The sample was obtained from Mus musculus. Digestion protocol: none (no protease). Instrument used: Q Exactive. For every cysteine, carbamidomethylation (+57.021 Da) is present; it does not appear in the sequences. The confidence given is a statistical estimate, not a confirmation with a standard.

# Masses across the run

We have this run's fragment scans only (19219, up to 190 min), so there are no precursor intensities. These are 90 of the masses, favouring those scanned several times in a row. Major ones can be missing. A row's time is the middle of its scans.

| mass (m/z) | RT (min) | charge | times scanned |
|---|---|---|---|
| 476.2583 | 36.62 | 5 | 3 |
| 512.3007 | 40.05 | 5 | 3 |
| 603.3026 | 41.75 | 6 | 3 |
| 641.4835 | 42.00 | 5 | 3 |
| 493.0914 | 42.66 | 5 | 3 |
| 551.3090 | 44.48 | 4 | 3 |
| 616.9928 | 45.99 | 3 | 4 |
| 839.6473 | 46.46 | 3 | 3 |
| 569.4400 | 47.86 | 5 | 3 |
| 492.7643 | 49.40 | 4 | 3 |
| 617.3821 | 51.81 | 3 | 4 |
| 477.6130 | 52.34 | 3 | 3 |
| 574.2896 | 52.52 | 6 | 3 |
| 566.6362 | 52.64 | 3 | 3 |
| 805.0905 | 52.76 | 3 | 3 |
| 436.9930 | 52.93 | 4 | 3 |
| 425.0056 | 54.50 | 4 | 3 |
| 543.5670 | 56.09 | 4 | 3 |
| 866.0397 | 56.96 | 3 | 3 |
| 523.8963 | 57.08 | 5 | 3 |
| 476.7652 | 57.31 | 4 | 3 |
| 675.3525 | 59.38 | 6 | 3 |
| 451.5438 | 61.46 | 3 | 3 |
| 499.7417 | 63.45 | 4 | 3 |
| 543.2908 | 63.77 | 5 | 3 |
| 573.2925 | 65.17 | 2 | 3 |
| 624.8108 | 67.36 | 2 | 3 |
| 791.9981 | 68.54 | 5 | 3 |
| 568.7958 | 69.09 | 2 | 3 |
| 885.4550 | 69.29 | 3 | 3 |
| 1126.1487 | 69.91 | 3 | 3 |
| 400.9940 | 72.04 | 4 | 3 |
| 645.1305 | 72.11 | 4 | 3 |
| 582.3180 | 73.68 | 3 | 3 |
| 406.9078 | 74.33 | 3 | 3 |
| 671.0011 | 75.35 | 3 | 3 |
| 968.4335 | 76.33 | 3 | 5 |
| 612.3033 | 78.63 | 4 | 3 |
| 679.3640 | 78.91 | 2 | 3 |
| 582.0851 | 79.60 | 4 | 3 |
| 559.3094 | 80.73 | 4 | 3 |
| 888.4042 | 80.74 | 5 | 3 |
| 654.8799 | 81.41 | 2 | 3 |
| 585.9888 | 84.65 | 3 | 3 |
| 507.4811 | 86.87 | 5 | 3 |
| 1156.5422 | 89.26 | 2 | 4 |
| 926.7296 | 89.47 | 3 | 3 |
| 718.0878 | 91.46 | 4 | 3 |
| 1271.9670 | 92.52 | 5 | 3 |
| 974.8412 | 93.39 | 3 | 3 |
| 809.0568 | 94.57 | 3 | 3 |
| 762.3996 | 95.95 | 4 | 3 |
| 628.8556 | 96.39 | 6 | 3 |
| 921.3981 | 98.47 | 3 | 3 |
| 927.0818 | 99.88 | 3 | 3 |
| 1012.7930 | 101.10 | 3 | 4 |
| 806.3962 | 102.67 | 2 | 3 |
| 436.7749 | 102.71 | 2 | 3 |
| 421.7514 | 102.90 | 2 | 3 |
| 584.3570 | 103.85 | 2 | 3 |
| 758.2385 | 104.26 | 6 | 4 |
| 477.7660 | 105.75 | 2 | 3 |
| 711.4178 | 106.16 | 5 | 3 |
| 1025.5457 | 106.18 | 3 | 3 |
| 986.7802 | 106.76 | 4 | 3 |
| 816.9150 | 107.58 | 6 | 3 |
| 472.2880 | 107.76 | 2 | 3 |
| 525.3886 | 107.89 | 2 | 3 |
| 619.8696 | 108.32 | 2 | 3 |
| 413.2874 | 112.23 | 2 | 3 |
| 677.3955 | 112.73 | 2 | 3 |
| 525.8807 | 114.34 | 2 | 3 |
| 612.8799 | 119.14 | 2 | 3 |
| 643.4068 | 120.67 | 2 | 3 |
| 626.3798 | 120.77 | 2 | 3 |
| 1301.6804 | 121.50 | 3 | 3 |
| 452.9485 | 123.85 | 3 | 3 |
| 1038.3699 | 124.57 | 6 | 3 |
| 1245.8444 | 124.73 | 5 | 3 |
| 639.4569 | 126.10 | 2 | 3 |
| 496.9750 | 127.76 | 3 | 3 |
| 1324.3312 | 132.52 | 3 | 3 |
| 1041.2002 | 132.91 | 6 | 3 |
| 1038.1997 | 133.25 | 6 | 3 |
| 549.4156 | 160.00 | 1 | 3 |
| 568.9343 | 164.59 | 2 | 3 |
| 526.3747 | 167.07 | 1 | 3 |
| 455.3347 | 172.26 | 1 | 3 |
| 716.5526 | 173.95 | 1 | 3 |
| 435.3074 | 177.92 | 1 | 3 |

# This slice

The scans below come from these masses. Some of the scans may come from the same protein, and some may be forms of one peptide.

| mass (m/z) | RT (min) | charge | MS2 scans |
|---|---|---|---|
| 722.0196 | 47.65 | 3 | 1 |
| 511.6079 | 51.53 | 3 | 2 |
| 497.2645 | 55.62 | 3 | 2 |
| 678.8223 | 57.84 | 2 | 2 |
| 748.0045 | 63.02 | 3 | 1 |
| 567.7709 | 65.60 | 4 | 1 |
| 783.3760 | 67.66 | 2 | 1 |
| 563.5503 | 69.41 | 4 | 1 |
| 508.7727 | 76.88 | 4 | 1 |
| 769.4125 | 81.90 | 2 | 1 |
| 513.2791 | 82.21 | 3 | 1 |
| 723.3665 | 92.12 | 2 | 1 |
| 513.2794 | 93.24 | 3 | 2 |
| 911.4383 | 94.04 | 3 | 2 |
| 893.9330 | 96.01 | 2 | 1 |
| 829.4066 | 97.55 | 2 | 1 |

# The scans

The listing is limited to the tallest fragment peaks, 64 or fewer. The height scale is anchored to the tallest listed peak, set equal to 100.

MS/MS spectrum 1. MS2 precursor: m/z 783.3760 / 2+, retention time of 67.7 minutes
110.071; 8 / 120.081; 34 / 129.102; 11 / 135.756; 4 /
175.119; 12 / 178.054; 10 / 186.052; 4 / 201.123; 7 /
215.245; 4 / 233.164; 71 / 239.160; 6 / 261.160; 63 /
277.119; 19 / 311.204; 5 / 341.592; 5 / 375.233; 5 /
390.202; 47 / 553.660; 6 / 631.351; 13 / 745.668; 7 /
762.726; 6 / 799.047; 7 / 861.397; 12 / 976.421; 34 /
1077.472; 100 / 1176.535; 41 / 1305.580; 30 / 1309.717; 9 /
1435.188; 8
Likeliest peptide: IFEVTDDDQQSLR
Estimated confidence: 99%
Next best: -
Peak annotations:
120.081,Imm-F
175.119,y1
201.123,internal-VT
233.164,a2
261.160,b2
375.233,y3
390.202,b3
631.351,y5
861.397,y7
976.421,y8
1077.472,y9
1176.535,y10
1305.580,y11

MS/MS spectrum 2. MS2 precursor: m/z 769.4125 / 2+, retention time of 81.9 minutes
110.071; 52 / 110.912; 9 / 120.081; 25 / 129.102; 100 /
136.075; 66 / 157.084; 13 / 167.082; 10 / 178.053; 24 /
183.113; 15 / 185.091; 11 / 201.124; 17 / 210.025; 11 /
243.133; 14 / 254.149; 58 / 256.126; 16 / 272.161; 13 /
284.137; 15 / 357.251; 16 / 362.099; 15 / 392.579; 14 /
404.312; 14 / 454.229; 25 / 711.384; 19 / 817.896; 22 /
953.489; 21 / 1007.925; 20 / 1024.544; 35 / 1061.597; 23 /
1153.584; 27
Likeliest peptide: LSAIEAELEKVAHQ
Estimated confidence: 99%
Next best: -
Peak annotations:
110.071,Imm-H
183.113,b2-H2O
201.124,b2
254.149,b3-H2O
272.161,b3
284.137,y2
711.384,y6
1024.544,y9
1153.584,y10

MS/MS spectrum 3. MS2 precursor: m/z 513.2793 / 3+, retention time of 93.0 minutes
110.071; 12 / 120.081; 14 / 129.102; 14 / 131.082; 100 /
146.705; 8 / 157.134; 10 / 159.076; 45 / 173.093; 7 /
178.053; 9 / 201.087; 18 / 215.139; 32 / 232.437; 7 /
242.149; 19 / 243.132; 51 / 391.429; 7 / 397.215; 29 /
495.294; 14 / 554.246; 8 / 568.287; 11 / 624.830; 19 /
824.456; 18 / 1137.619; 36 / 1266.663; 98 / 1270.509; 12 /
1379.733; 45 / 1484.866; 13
Likeliest peptide: SAIEAELEKVAHQL
Estimated confidence: 90%
Next best: -
Peak annotations:
110.071,Imm-H
131.082,a2
159.076,b2
173.093,internal-EA-CO
201.087,internal-EA
242.149,y2-H2O
243.132,y2-NH3
397.215,y3
624.830,y11-H2O^2
824.456,y7
1137.619,y10
1266.663,y11
1379.733,y12

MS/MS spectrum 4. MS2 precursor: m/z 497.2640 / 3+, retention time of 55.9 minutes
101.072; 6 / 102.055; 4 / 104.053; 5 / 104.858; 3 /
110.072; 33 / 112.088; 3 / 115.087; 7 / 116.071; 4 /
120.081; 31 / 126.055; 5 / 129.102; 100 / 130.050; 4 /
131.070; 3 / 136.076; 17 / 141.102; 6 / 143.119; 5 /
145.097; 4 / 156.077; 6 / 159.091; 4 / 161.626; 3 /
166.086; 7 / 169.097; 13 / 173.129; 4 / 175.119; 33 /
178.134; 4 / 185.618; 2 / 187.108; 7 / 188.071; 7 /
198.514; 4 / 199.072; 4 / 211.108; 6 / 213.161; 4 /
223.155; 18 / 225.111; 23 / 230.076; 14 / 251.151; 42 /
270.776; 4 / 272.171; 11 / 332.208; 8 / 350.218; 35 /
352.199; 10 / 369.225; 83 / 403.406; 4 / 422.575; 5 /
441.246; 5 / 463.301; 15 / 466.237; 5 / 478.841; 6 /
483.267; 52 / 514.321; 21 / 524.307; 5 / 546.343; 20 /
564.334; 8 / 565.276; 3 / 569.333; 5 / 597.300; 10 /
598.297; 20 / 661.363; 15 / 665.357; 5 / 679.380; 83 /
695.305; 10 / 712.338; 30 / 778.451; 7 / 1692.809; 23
Likeliest peptide: HLVLTDVNDNPPR
Estimated confidence: 99%
Next best: -
Peak annotations:
110.072,Imm-H
112.088,Imm-R-NH3
175.119,y1
213.161,internal-LV
223.155,a2
230.076,internal-ND
251.151,b2
272.171,y2
332.208,b3-H2O
350.218,b3
352.199,y3-NH3
369.225,y3
463.301,b4
466.237,y4-NH3
483.267,y4
546.343,b5-H2O
598.297,y5
661.363,b6-H2O
679.380,b6
695.305,y6-NH3
712.338,y6
778.451,b7

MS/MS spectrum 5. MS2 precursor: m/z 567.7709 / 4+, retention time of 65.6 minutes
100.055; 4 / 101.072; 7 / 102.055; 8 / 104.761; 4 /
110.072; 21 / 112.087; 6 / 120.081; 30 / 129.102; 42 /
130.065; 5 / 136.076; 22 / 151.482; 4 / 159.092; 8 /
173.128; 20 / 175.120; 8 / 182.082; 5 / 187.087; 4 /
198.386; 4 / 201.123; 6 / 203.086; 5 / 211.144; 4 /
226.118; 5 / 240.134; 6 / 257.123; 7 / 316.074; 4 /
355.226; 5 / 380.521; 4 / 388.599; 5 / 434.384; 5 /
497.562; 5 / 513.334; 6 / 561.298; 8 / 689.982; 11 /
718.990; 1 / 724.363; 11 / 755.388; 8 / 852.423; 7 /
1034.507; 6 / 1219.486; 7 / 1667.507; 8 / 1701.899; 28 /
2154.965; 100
Likeliest peptide: LSDDDRVTWAEQQYEKER
Estimated confidence: 90%
Next best: -
Peak annotations:
101.072,Imm-Q
102.055,Imm-E
112.087,Imm-R-NH3
136.076,Imm-Y
159.092,Imm-W
173.128,a2
175.120,y1
201.123,b2
257.123,internal-QQ
561.298,y4
689.982,y16^3
718.990,y17^3
724.363,y5
852.423,y6
2154.965,y17

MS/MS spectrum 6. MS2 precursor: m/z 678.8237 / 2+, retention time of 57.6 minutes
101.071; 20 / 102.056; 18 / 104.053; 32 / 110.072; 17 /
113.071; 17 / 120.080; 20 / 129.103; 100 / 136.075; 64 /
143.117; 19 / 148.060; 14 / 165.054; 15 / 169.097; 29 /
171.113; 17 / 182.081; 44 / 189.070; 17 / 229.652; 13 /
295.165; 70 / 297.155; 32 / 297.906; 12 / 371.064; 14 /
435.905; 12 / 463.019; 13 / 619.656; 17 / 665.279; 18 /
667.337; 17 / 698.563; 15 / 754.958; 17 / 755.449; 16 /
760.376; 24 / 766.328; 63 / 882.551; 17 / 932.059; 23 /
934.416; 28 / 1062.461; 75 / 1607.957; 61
Likeliest peptide: GMNPHQTPAQLY
Estimated confidence: 98%
Next best: -
Peak annotations:
101.071,Imm-Q
104.053,Imm-M
110.072,Imm-H
136.075,Imm-Y
169.097,internal-PA
182.081,y1
189.070,b2
295.165,y2
297.155,internal-PAQ
665.279,b6
766.328,b7
934.416,b9

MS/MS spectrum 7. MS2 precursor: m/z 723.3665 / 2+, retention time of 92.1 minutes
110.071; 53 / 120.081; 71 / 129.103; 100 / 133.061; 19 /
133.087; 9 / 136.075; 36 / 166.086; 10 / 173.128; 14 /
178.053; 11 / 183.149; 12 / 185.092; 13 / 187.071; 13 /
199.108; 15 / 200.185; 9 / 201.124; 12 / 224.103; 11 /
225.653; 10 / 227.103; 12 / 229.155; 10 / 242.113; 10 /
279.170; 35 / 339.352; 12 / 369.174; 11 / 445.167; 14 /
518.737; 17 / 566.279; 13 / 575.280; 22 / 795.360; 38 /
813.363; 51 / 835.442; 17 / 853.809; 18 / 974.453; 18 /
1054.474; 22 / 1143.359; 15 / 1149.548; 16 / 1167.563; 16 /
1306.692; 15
Likeliest peptide: FCHPLSAPGSLIF
Estimated confidence: 90%
Next best: -
Peak annotations:
110.071,Imm-H
120.081,Imm-F
166.086,y1
173.128,internal-LS-CO
201.124,internal-LS
224.103,internal-PGS-H2O
242.113,internal-PGS
279.170,y2
445.167,b3
518.737,b10-H2O^2
575.280,b11-H2O^2
795.360,b7-H2O
813.363,b7
1054.474,b10
1149.548,b11-H2O
1167.563,b11

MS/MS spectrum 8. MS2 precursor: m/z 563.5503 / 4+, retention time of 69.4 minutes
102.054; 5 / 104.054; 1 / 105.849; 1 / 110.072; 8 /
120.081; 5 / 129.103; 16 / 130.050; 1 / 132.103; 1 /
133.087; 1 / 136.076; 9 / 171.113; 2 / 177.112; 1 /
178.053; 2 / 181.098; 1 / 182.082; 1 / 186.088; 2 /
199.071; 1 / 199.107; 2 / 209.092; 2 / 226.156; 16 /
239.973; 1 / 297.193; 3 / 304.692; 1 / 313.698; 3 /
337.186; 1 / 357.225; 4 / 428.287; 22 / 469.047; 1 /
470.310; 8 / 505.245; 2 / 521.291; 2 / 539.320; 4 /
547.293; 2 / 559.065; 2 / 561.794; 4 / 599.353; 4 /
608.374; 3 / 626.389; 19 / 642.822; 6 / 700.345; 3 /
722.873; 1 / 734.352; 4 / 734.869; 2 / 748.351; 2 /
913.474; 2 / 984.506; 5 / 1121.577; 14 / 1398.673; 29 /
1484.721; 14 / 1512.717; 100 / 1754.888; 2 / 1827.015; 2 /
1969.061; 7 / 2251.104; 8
Likeliest peptide: RSLLEGQEAHYNNLPTPKAI
Estimated confidence: 99%
Next best: -
Peak annotations:
102.054,Imm-E
110.072,Imm-H
132.103,y1
136.076,Imm-Y
171.113,internal-PT-CO
181.098,internal-PT-H2O
186.088,internal-GQ
199.107,internal-PT
226.156,internal-PK
297.193,internal-PKA
304.692,y6-H2O^2
313.698,y6^2
357.225,b3
428.287,y4
470.310,b4
505.245,internal-YNNL
599.353,b5
608.374,y6-H2O
626.389,y6
642.822,b11^2
748.351,b13-NH3^2
913.474,b8
984.506,b9
1121.577,b10
1398.673,b12
1484.721,a13
1512.717,b13

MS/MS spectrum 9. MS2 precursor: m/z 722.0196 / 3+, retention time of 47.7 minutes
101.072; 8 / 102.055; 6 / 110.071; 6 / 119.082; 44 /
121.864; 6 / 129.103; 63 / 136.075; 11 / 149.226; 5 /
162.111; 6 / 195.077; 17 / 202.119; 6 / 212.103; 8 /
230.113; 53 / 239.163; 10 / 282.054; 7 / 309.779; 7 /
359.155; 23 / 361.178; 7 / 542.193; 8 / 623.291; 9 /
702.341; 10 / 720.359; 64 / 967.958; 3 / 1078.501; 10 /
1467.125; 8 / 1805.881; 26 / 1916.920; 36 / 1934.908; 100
Likeliest peptide: TQETQELQKTQEPPSYEK
Estimated confidence: 90%
Next best: -
Peak annotations:
101.072,Imm-Q
102.055,Imm-E
129.103,y1-H2O
136.075,Imm-Y
202.119,a2
212.103,b2-H2O
230.113,b2
359.155,b3
623.291,y5
702.341,y6-H2O
720.359,y6
967.958,y16^2
1078.501,y9
1805.881,y15
1916.920,y16-H2O
1934.908,y16

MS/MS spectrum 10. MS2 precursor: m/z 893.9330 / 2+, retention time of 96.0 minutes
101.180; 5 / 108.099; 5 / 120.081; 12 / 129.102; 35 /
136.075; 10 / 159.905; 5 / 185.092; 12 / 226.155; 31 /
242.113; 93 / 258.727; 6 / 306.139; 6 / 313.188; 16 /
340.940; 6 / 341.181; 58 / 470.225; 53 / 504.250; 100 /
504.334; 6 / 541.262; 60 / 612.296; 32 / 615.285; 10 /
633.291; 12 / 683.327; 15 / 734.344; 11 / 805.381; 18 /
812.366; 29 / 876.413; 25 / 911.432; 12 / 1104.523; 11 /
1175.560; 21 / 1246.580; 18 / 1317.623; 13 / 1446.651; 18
Likeliest peptide: (ac)-AAGVEAAAEVAATEPKME
Estimated confidence: 99%
Next best: -
Peak annotations:
185.092,b2
226.155,internal-PK
242.113,b3
313.188,a4
341.181,b4
470.225,b5
504.250,y4
541.262,b6
612.296,b7
615.285,y5-H2O
633.291,y5
683.327,b8
734.344,y6
805.381,y7
812.366,b9
876.413,y8
911.432,b10
1104.523,y10
1175.560,y11
1246.580,y12
1317.623,y13
1446.651,y14

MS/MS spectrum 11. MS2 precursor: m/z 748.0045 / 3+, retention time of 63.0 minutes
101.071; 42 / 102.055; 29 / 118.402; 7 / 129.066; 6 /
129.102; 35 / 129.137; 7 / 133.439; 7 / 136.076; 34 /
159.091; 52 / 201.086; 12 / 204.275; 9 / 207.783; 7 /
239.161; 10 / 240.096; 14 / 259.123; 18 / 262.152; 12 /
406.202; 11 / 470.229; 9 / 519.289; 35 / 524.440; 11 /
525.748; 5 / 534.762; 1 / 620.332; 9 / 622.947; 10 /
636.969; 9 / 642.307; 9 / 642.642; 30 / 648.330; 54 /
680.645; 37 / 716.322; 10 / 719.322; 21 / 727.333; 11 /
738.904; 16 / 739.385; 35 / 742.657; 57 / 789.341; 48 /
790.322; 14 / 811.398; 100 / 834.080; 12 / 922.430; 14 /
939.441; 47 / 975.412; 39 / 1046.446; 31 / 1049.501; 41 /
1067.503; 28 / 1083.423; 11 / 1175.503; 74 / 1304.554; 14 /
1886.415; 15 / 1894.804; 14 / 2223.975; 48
Likeliest peptide: SDDDRVTWAEQQYEKERS
Estimated confidence: 99%
Next best: -
Peak annotations:
101.071,Imm-Q
102.055,Imm-E
136.076,Imm-Y
159.091,Imm-W
201.086,internal-AE
262.152,y2
406.202,y6^2
470.229,y7^2
519.289,y4
525.748,y8-NH3^2
642.307,y15^3
648.330,y5
716.322,b12^2
727.333,y11^2
789.341,b7
811.398,y6
922.430,y7-NH3
939.441,y7
975.412,b8
1046.446,b9
1049.501,y8-H2O
1067.503,y8
1175.503,b10

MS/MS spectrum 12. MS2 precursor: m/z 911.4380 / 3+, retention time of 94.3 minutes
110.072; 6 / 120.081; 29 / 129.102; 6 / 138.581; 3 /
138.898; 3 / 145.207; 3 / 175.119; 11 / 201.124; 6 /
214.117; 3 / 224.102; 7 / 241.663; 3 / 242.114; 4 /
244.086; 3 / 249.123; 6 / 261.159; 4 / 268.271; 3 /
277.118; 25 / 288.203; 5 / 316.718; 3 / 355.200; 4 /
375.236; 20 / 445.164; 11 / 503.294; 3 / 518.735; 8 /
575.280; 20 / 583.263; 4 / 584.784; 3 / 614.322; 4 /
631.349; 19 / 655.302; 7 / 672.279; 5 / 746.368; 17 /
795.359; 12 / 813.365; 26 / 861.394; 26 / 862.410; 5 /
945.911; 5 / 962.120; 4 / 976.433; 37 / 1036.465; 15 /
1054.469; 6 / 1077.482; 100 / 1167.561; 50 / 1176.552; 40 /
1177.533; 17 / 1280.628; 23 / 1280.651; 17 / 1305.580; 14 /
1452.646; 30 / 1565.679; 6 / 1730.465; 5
Compared with scan 1, the neutral mass is about 1166.55 Da heavier. Shared peaks include that scan's y1, y3, y5, y7, y8, y9, y10 and y11.
Likeliest peptide: FCHPLSAPGSLIFEVTDDDQQSLR
Estimated confidence: 99%
Next best: -
Peak annotations:
110.072,Imm-H
120.081,Imm-F
175.119,y1
201.124,internal-LS
224.102,internal-PGS-H2O
242.114,internal-PGS
249.123,internal-FE-CO
261.159,internal-IF
277.118,internal-FE
288.203,y2
355.200,internal-PGSL
375.236,y3
445.164,b3
503.294,y4
518.735,b10-H2O^2
575.280,b11-H2O^2
614.322,y5-NH3
631.349,y5
655.302,b5
746.368,y6
795.359,b7-H2O
813.365,b7
861.394,y7
862.410,y23^3
976.433,y8
1036.465,b10-H2O
1054.469,b10
1077.482,y9
1167.561,b11
1176.552,y10
1280.651,b12
1305.580,y11
1452.646,y12

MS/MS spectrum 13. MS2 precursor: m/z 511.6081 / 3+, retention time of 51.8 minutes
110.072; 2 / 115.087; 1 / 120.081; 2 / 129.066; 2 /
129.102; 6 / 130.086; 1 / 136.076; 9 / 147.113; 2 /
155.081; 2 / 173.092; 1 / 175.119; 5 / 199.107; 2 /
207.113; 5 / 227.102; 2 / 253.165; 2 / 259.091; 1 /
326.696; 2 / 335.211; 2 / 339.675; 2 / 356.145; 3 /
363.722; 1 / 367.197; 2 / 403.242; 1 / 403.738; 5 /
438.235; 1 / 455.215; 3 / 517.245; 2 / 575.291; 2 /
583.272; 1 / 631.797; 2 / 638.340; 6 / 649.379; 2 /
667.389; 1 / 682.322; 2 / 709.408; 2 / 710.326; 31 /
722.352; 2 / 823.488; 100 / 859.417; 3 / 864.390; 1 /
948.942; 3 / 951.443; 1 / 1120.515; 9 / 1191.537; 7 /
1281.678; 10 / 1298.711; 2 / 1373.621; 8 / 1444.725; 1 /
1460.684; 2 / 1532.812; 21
Likeliest peptide: AYGFRDPGPQLRR
Estimated confidence: 90%
Next best: -
Peak annotations:
120.081,Imm-F
136.076,Imm-Y
155.081,internal-PG
175.119,y1
207.113,a2
326.696,y5-NH3^2
335.211,y5^2
363.722,y6^2
403.738,y7-NH3^2
649.379,internal-PGPQLR
709.408,y6-NH3
710.326,b6
823.488,y7
1281.678,y11-NH3
1298.711,y11
1532.812,parent

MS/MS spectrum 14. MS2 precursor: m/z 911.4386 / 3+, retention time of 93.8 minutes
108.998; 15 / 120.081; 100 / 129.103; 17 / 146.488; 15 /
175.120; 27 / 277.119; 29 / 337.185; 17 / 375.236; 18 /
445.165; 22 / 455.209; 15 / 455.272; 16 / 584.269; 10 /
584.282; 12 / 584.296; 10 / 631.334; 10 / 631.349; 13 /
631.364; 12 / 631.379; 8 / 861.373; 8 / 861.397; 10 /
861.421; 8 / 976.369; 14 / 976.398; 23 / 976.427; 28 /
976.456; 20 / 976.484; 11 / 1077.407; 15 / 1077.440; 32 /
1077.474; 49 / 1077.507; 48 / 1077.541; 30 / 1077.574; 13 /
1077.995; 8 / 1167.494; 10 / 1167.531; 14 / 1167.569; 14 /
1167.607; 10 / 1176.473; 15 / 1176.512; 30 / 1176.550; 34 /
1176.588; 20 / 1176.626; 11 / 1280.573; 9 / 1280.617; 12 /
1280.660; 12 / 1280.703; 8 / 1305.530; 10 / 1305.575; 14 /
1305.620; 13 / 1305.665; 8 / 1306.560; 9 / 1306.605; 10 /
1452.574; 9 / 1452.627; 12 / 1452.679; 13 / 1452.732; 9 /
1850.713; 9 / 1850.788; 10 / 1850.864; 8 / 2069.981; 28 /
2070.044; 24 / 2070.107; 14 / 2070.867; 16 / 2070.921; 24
Same precursor as scan 12. The peaks in common include scan 12's y1, y3, y5, y7, y8, y9, y10 and y11.
Likeliest peptide: FCHPLSAPGSLIFEVTDDDQQSLR
Estimated confidence: 90%
Next best: -
Peak annotations:
120.081,Imm-F
175.120,y1
375.236,y3
445.165,b3
584.282,b11^2
631.349,y5
861.397,y7
976.427,y8
1077.474,y9
1167.569,b11
1176.550,y10
1280.660,b12
1305.575,y11
1452.679,y12

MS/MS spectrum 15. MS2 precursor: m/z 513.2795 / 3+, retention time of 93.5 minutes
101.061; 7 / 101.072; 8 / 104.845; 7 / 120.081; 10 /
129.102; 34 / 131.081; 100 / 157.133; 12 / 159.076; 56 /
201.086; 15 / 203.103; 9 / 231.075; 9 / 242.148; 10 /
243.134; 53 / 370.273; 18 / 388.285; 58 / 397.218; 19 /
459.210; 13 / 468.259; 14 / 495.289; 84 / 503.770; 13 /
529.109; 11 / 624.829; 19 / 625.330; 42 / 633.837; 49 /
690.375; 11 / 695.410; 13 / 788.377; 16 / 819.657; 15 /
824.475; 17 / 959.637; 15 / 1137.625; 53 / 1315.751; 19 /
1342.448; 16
Same precursor as scan 3. Recurring here: that scan's b2, y3, y7 and y10.
Likeliest peptide: SAIEAELEKVAHQL
Estimated confidence: 99%
Next best: -
Peak annotations:
101.072,Imm-Q
131.081,a2
159.076,b2
201.086,internal-EA
242.148,y2-H2O
243.134,y2-NH3
397.218,y3
468.259,y4
624.829,y11-H2O^2
625.330,y11-NH3^2
633.837,y11^2
690.375,y12^2
695.410,y6
824.475,y7
1137.625,y10

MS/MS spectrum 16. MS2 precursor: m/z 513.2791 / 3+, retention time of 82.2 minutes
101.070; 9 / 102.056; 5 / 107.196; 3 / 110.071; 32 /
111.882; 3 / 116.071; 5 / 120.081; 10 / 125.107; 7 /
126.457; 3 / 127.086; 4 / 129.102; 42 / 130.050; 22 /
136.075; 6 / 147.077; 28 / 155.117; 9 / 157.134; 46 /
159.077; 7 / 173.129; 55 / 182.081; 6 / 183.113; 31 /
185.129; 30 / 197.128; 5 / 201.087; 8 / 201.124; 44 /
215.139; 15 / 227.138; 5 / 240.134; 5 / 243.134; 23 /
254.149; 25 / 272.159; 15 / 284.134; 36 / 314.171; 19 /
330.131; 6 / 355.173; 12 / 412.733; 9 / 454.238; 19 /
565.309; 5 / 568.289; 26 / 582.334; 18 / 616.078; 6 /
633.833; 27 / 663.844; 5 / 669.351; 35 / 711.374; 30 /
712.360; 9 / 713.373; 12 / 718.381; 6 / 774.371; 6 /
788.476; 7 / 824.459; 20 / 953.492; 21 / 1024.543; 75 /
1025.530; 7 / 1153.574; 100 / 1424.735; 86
Same neutral mass as scan 2, in a different charge state and at about the same time. Recurring here: scan 2's b2, b3, y2, y6, y9 and y10.
Likeliest peptide: LSAIEAELEKVAHQ
Estimated confidence: 99%
Next best: -
Peak annotations:
101.070,Imm-Q
102.056,Imm-E
110.071,Imm-H
130.050,y1-NH3
147.077,y1
157.134,internal-AI-CO
159.077,internal-SA
173.129,a2
183.113,b2-H2O
185.129,internal-AI
201.087,internal-EA
201.124,b2
215.139,internal-IE-CO
243.134,internal-IE
254.149,b3-H2O
272.159,b3
284.134,y2
314.171,internal-AIE
355.173,y3
412.733,y7^2
454.238,y4
565.309,y5-NH3
568.289,y10-H2O^2
582.334,y5
633.833,y11^2
669.351,y12^2
711.374,y6
824.459,y7
953.492,y8
1024.543,y9
1153.574,y10
1424.735,y13

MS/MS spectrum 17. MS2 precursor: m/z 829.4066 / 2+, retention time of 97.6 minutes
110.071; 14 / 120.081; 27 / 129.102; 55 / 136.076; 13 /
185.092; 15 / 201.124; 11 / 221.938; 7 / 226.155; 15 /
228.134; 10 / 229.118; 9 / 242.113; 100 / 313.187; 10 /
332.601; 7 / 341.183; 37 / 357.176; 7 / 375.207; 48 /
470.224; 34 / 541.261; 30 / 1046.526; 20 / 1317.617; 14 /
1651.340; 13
Compared with scan 10, this peptide measures about 129.05 Da lighter. Shared peaks include that scan's b2, b3, b4, b5 and b6. Moved by the same mass: scan 10's y4 to 375.207 (y3 here), y11 to 1046.526 (y10 here).
Likeliest peptide: (ac)-AAGVEAAAEVAATEPKM
Estimated confidence: 90%
Next best: -
Peak annotations:
185.092,b2
201.124,internal-VE-CO
226.155,internal-PK
228.134,internal-AGV
229.118,internal-VE
242.113,b3
313.187,a4
341.183,b4
357.176,internal-AGVE
375.207,y3
470.224,b5
541.261,b6
1046.526,y10

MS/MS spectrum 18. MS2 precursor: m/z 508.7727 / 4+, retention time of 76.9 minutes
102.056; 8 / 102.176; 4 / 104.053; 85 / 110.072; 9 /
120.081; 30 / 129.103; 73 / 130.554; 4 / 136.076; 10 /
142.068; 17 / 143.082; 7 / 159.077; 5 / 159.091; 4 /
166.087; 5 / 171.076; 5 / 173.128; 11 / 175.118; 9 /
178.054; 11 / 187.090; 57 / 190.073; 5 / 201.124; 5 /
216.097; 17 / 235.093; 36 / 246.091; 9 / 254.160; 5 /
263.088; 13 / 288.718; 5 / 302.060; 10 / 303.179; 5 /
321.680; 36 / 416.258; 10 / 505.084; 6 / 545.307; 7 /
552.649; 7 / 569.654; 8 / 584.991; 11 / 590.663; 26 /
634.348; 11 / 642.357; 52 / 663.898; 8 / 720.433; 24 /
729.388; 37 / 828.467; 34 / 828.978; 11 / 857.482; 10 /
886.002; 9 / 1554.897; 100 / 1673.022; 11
Likeliest peptide: MMNTDLSRILKSPEIQR
Estimated confidence: 99%
Next best: -
Peak annotations:
102.056,Imm-E
104.053,Imm-M
173.128,internal-LS-CO
175.118,y1
201.124,internal-LS
216.097,internal-NT
235.093,a2
246.091,internal-MN
263.088,b2
303.179,y2
321.680,y5^2
416.258,y3
545.307,y4
552.649,y14^3
590.663,y15^3
634.348,y16^3
642.357,y5
663.898,y11^2
720.433,y12^2
729.388,y6
828.467,y14^2
857.482,y7
1554.897,y13

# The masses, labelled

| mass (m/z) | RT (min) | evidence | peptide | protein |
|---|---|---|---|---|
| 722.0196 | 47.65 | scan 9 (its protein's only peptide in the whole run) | TQETQELQKTQEPPSYEK | Ifi27l2b (rests on one peptide) |
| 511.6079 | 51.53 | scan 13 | AYGFRDPGPQLRR | Chga |
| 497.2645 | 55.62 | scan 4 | HLVLTDVNDNPPR | Cdh17 |
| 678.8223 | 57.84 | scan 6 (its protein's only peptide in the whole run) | GMNPHQTPAQLY | Atic (rests on one peptide) |
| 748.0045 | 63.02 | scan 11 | SDDDRVTWAEQQYEKERS | Pcsk1 |
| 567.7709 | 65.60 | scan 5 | LSDDDRVTWAEQQYEKER | Pcsk1 |
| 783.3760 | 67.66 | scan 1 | IFEVTDDDQQSLR | Cdh17 |
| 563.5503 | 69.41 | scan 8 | RSLLEGQEAHYNNLPTPKAI | Krt19 (or a close relative) |
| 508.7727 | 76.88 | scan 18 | MMNTDLSRILKSPEIQR | Rpl4 |
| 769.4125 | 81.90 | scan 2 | LSAIEAELEKVAHQ | Chga |
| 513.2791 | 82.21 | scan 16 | LSAIEAELEKVAHQ | Chga |
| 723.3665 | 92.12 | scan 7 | FCHPLSAPGSLIF | Cdh17 |
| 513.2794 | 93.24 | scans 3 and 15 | SAIEAELEKVAHQL | Chga |
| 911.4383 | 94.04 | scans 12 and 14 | FCHPLSAPGSLIFEVTDDDQQSLR | Cdh17 |
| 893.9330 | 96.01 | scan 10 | (ac)-AAGVEAAAEVAATEPKME | Hnrnpm |
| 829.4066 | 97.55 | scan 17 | (ac)-AAGVEAAAEVAATEPKM | Hnrnpm |

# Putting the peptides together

- Scans 1, 4, 7, 12 and 14: 4 peptides of Cadherin-17 (Cdh17, Q9R100). These scans cover residues 653-665 and 675-698 of its 827 residues.
- Scans 2, 3, 13, 15 and 16: 3 peptides of Chromogranin-A (Chga, P26339). These scans cover residues 392-404 and 443-457 of its 463 residues.
- Scans 5 and 11: 2 peptides of Neuroendocrine convertase 1 (Pcsk1, P63239). These scans cover residues 90-108 of its 753 residues.
- Scans 10 and 17: 2 peptides of Heterogeneous nuclear ribonucleoprotein M (Hnrnpm, Q9D0E1). These scans cover residues 2-19 of its 729 residues.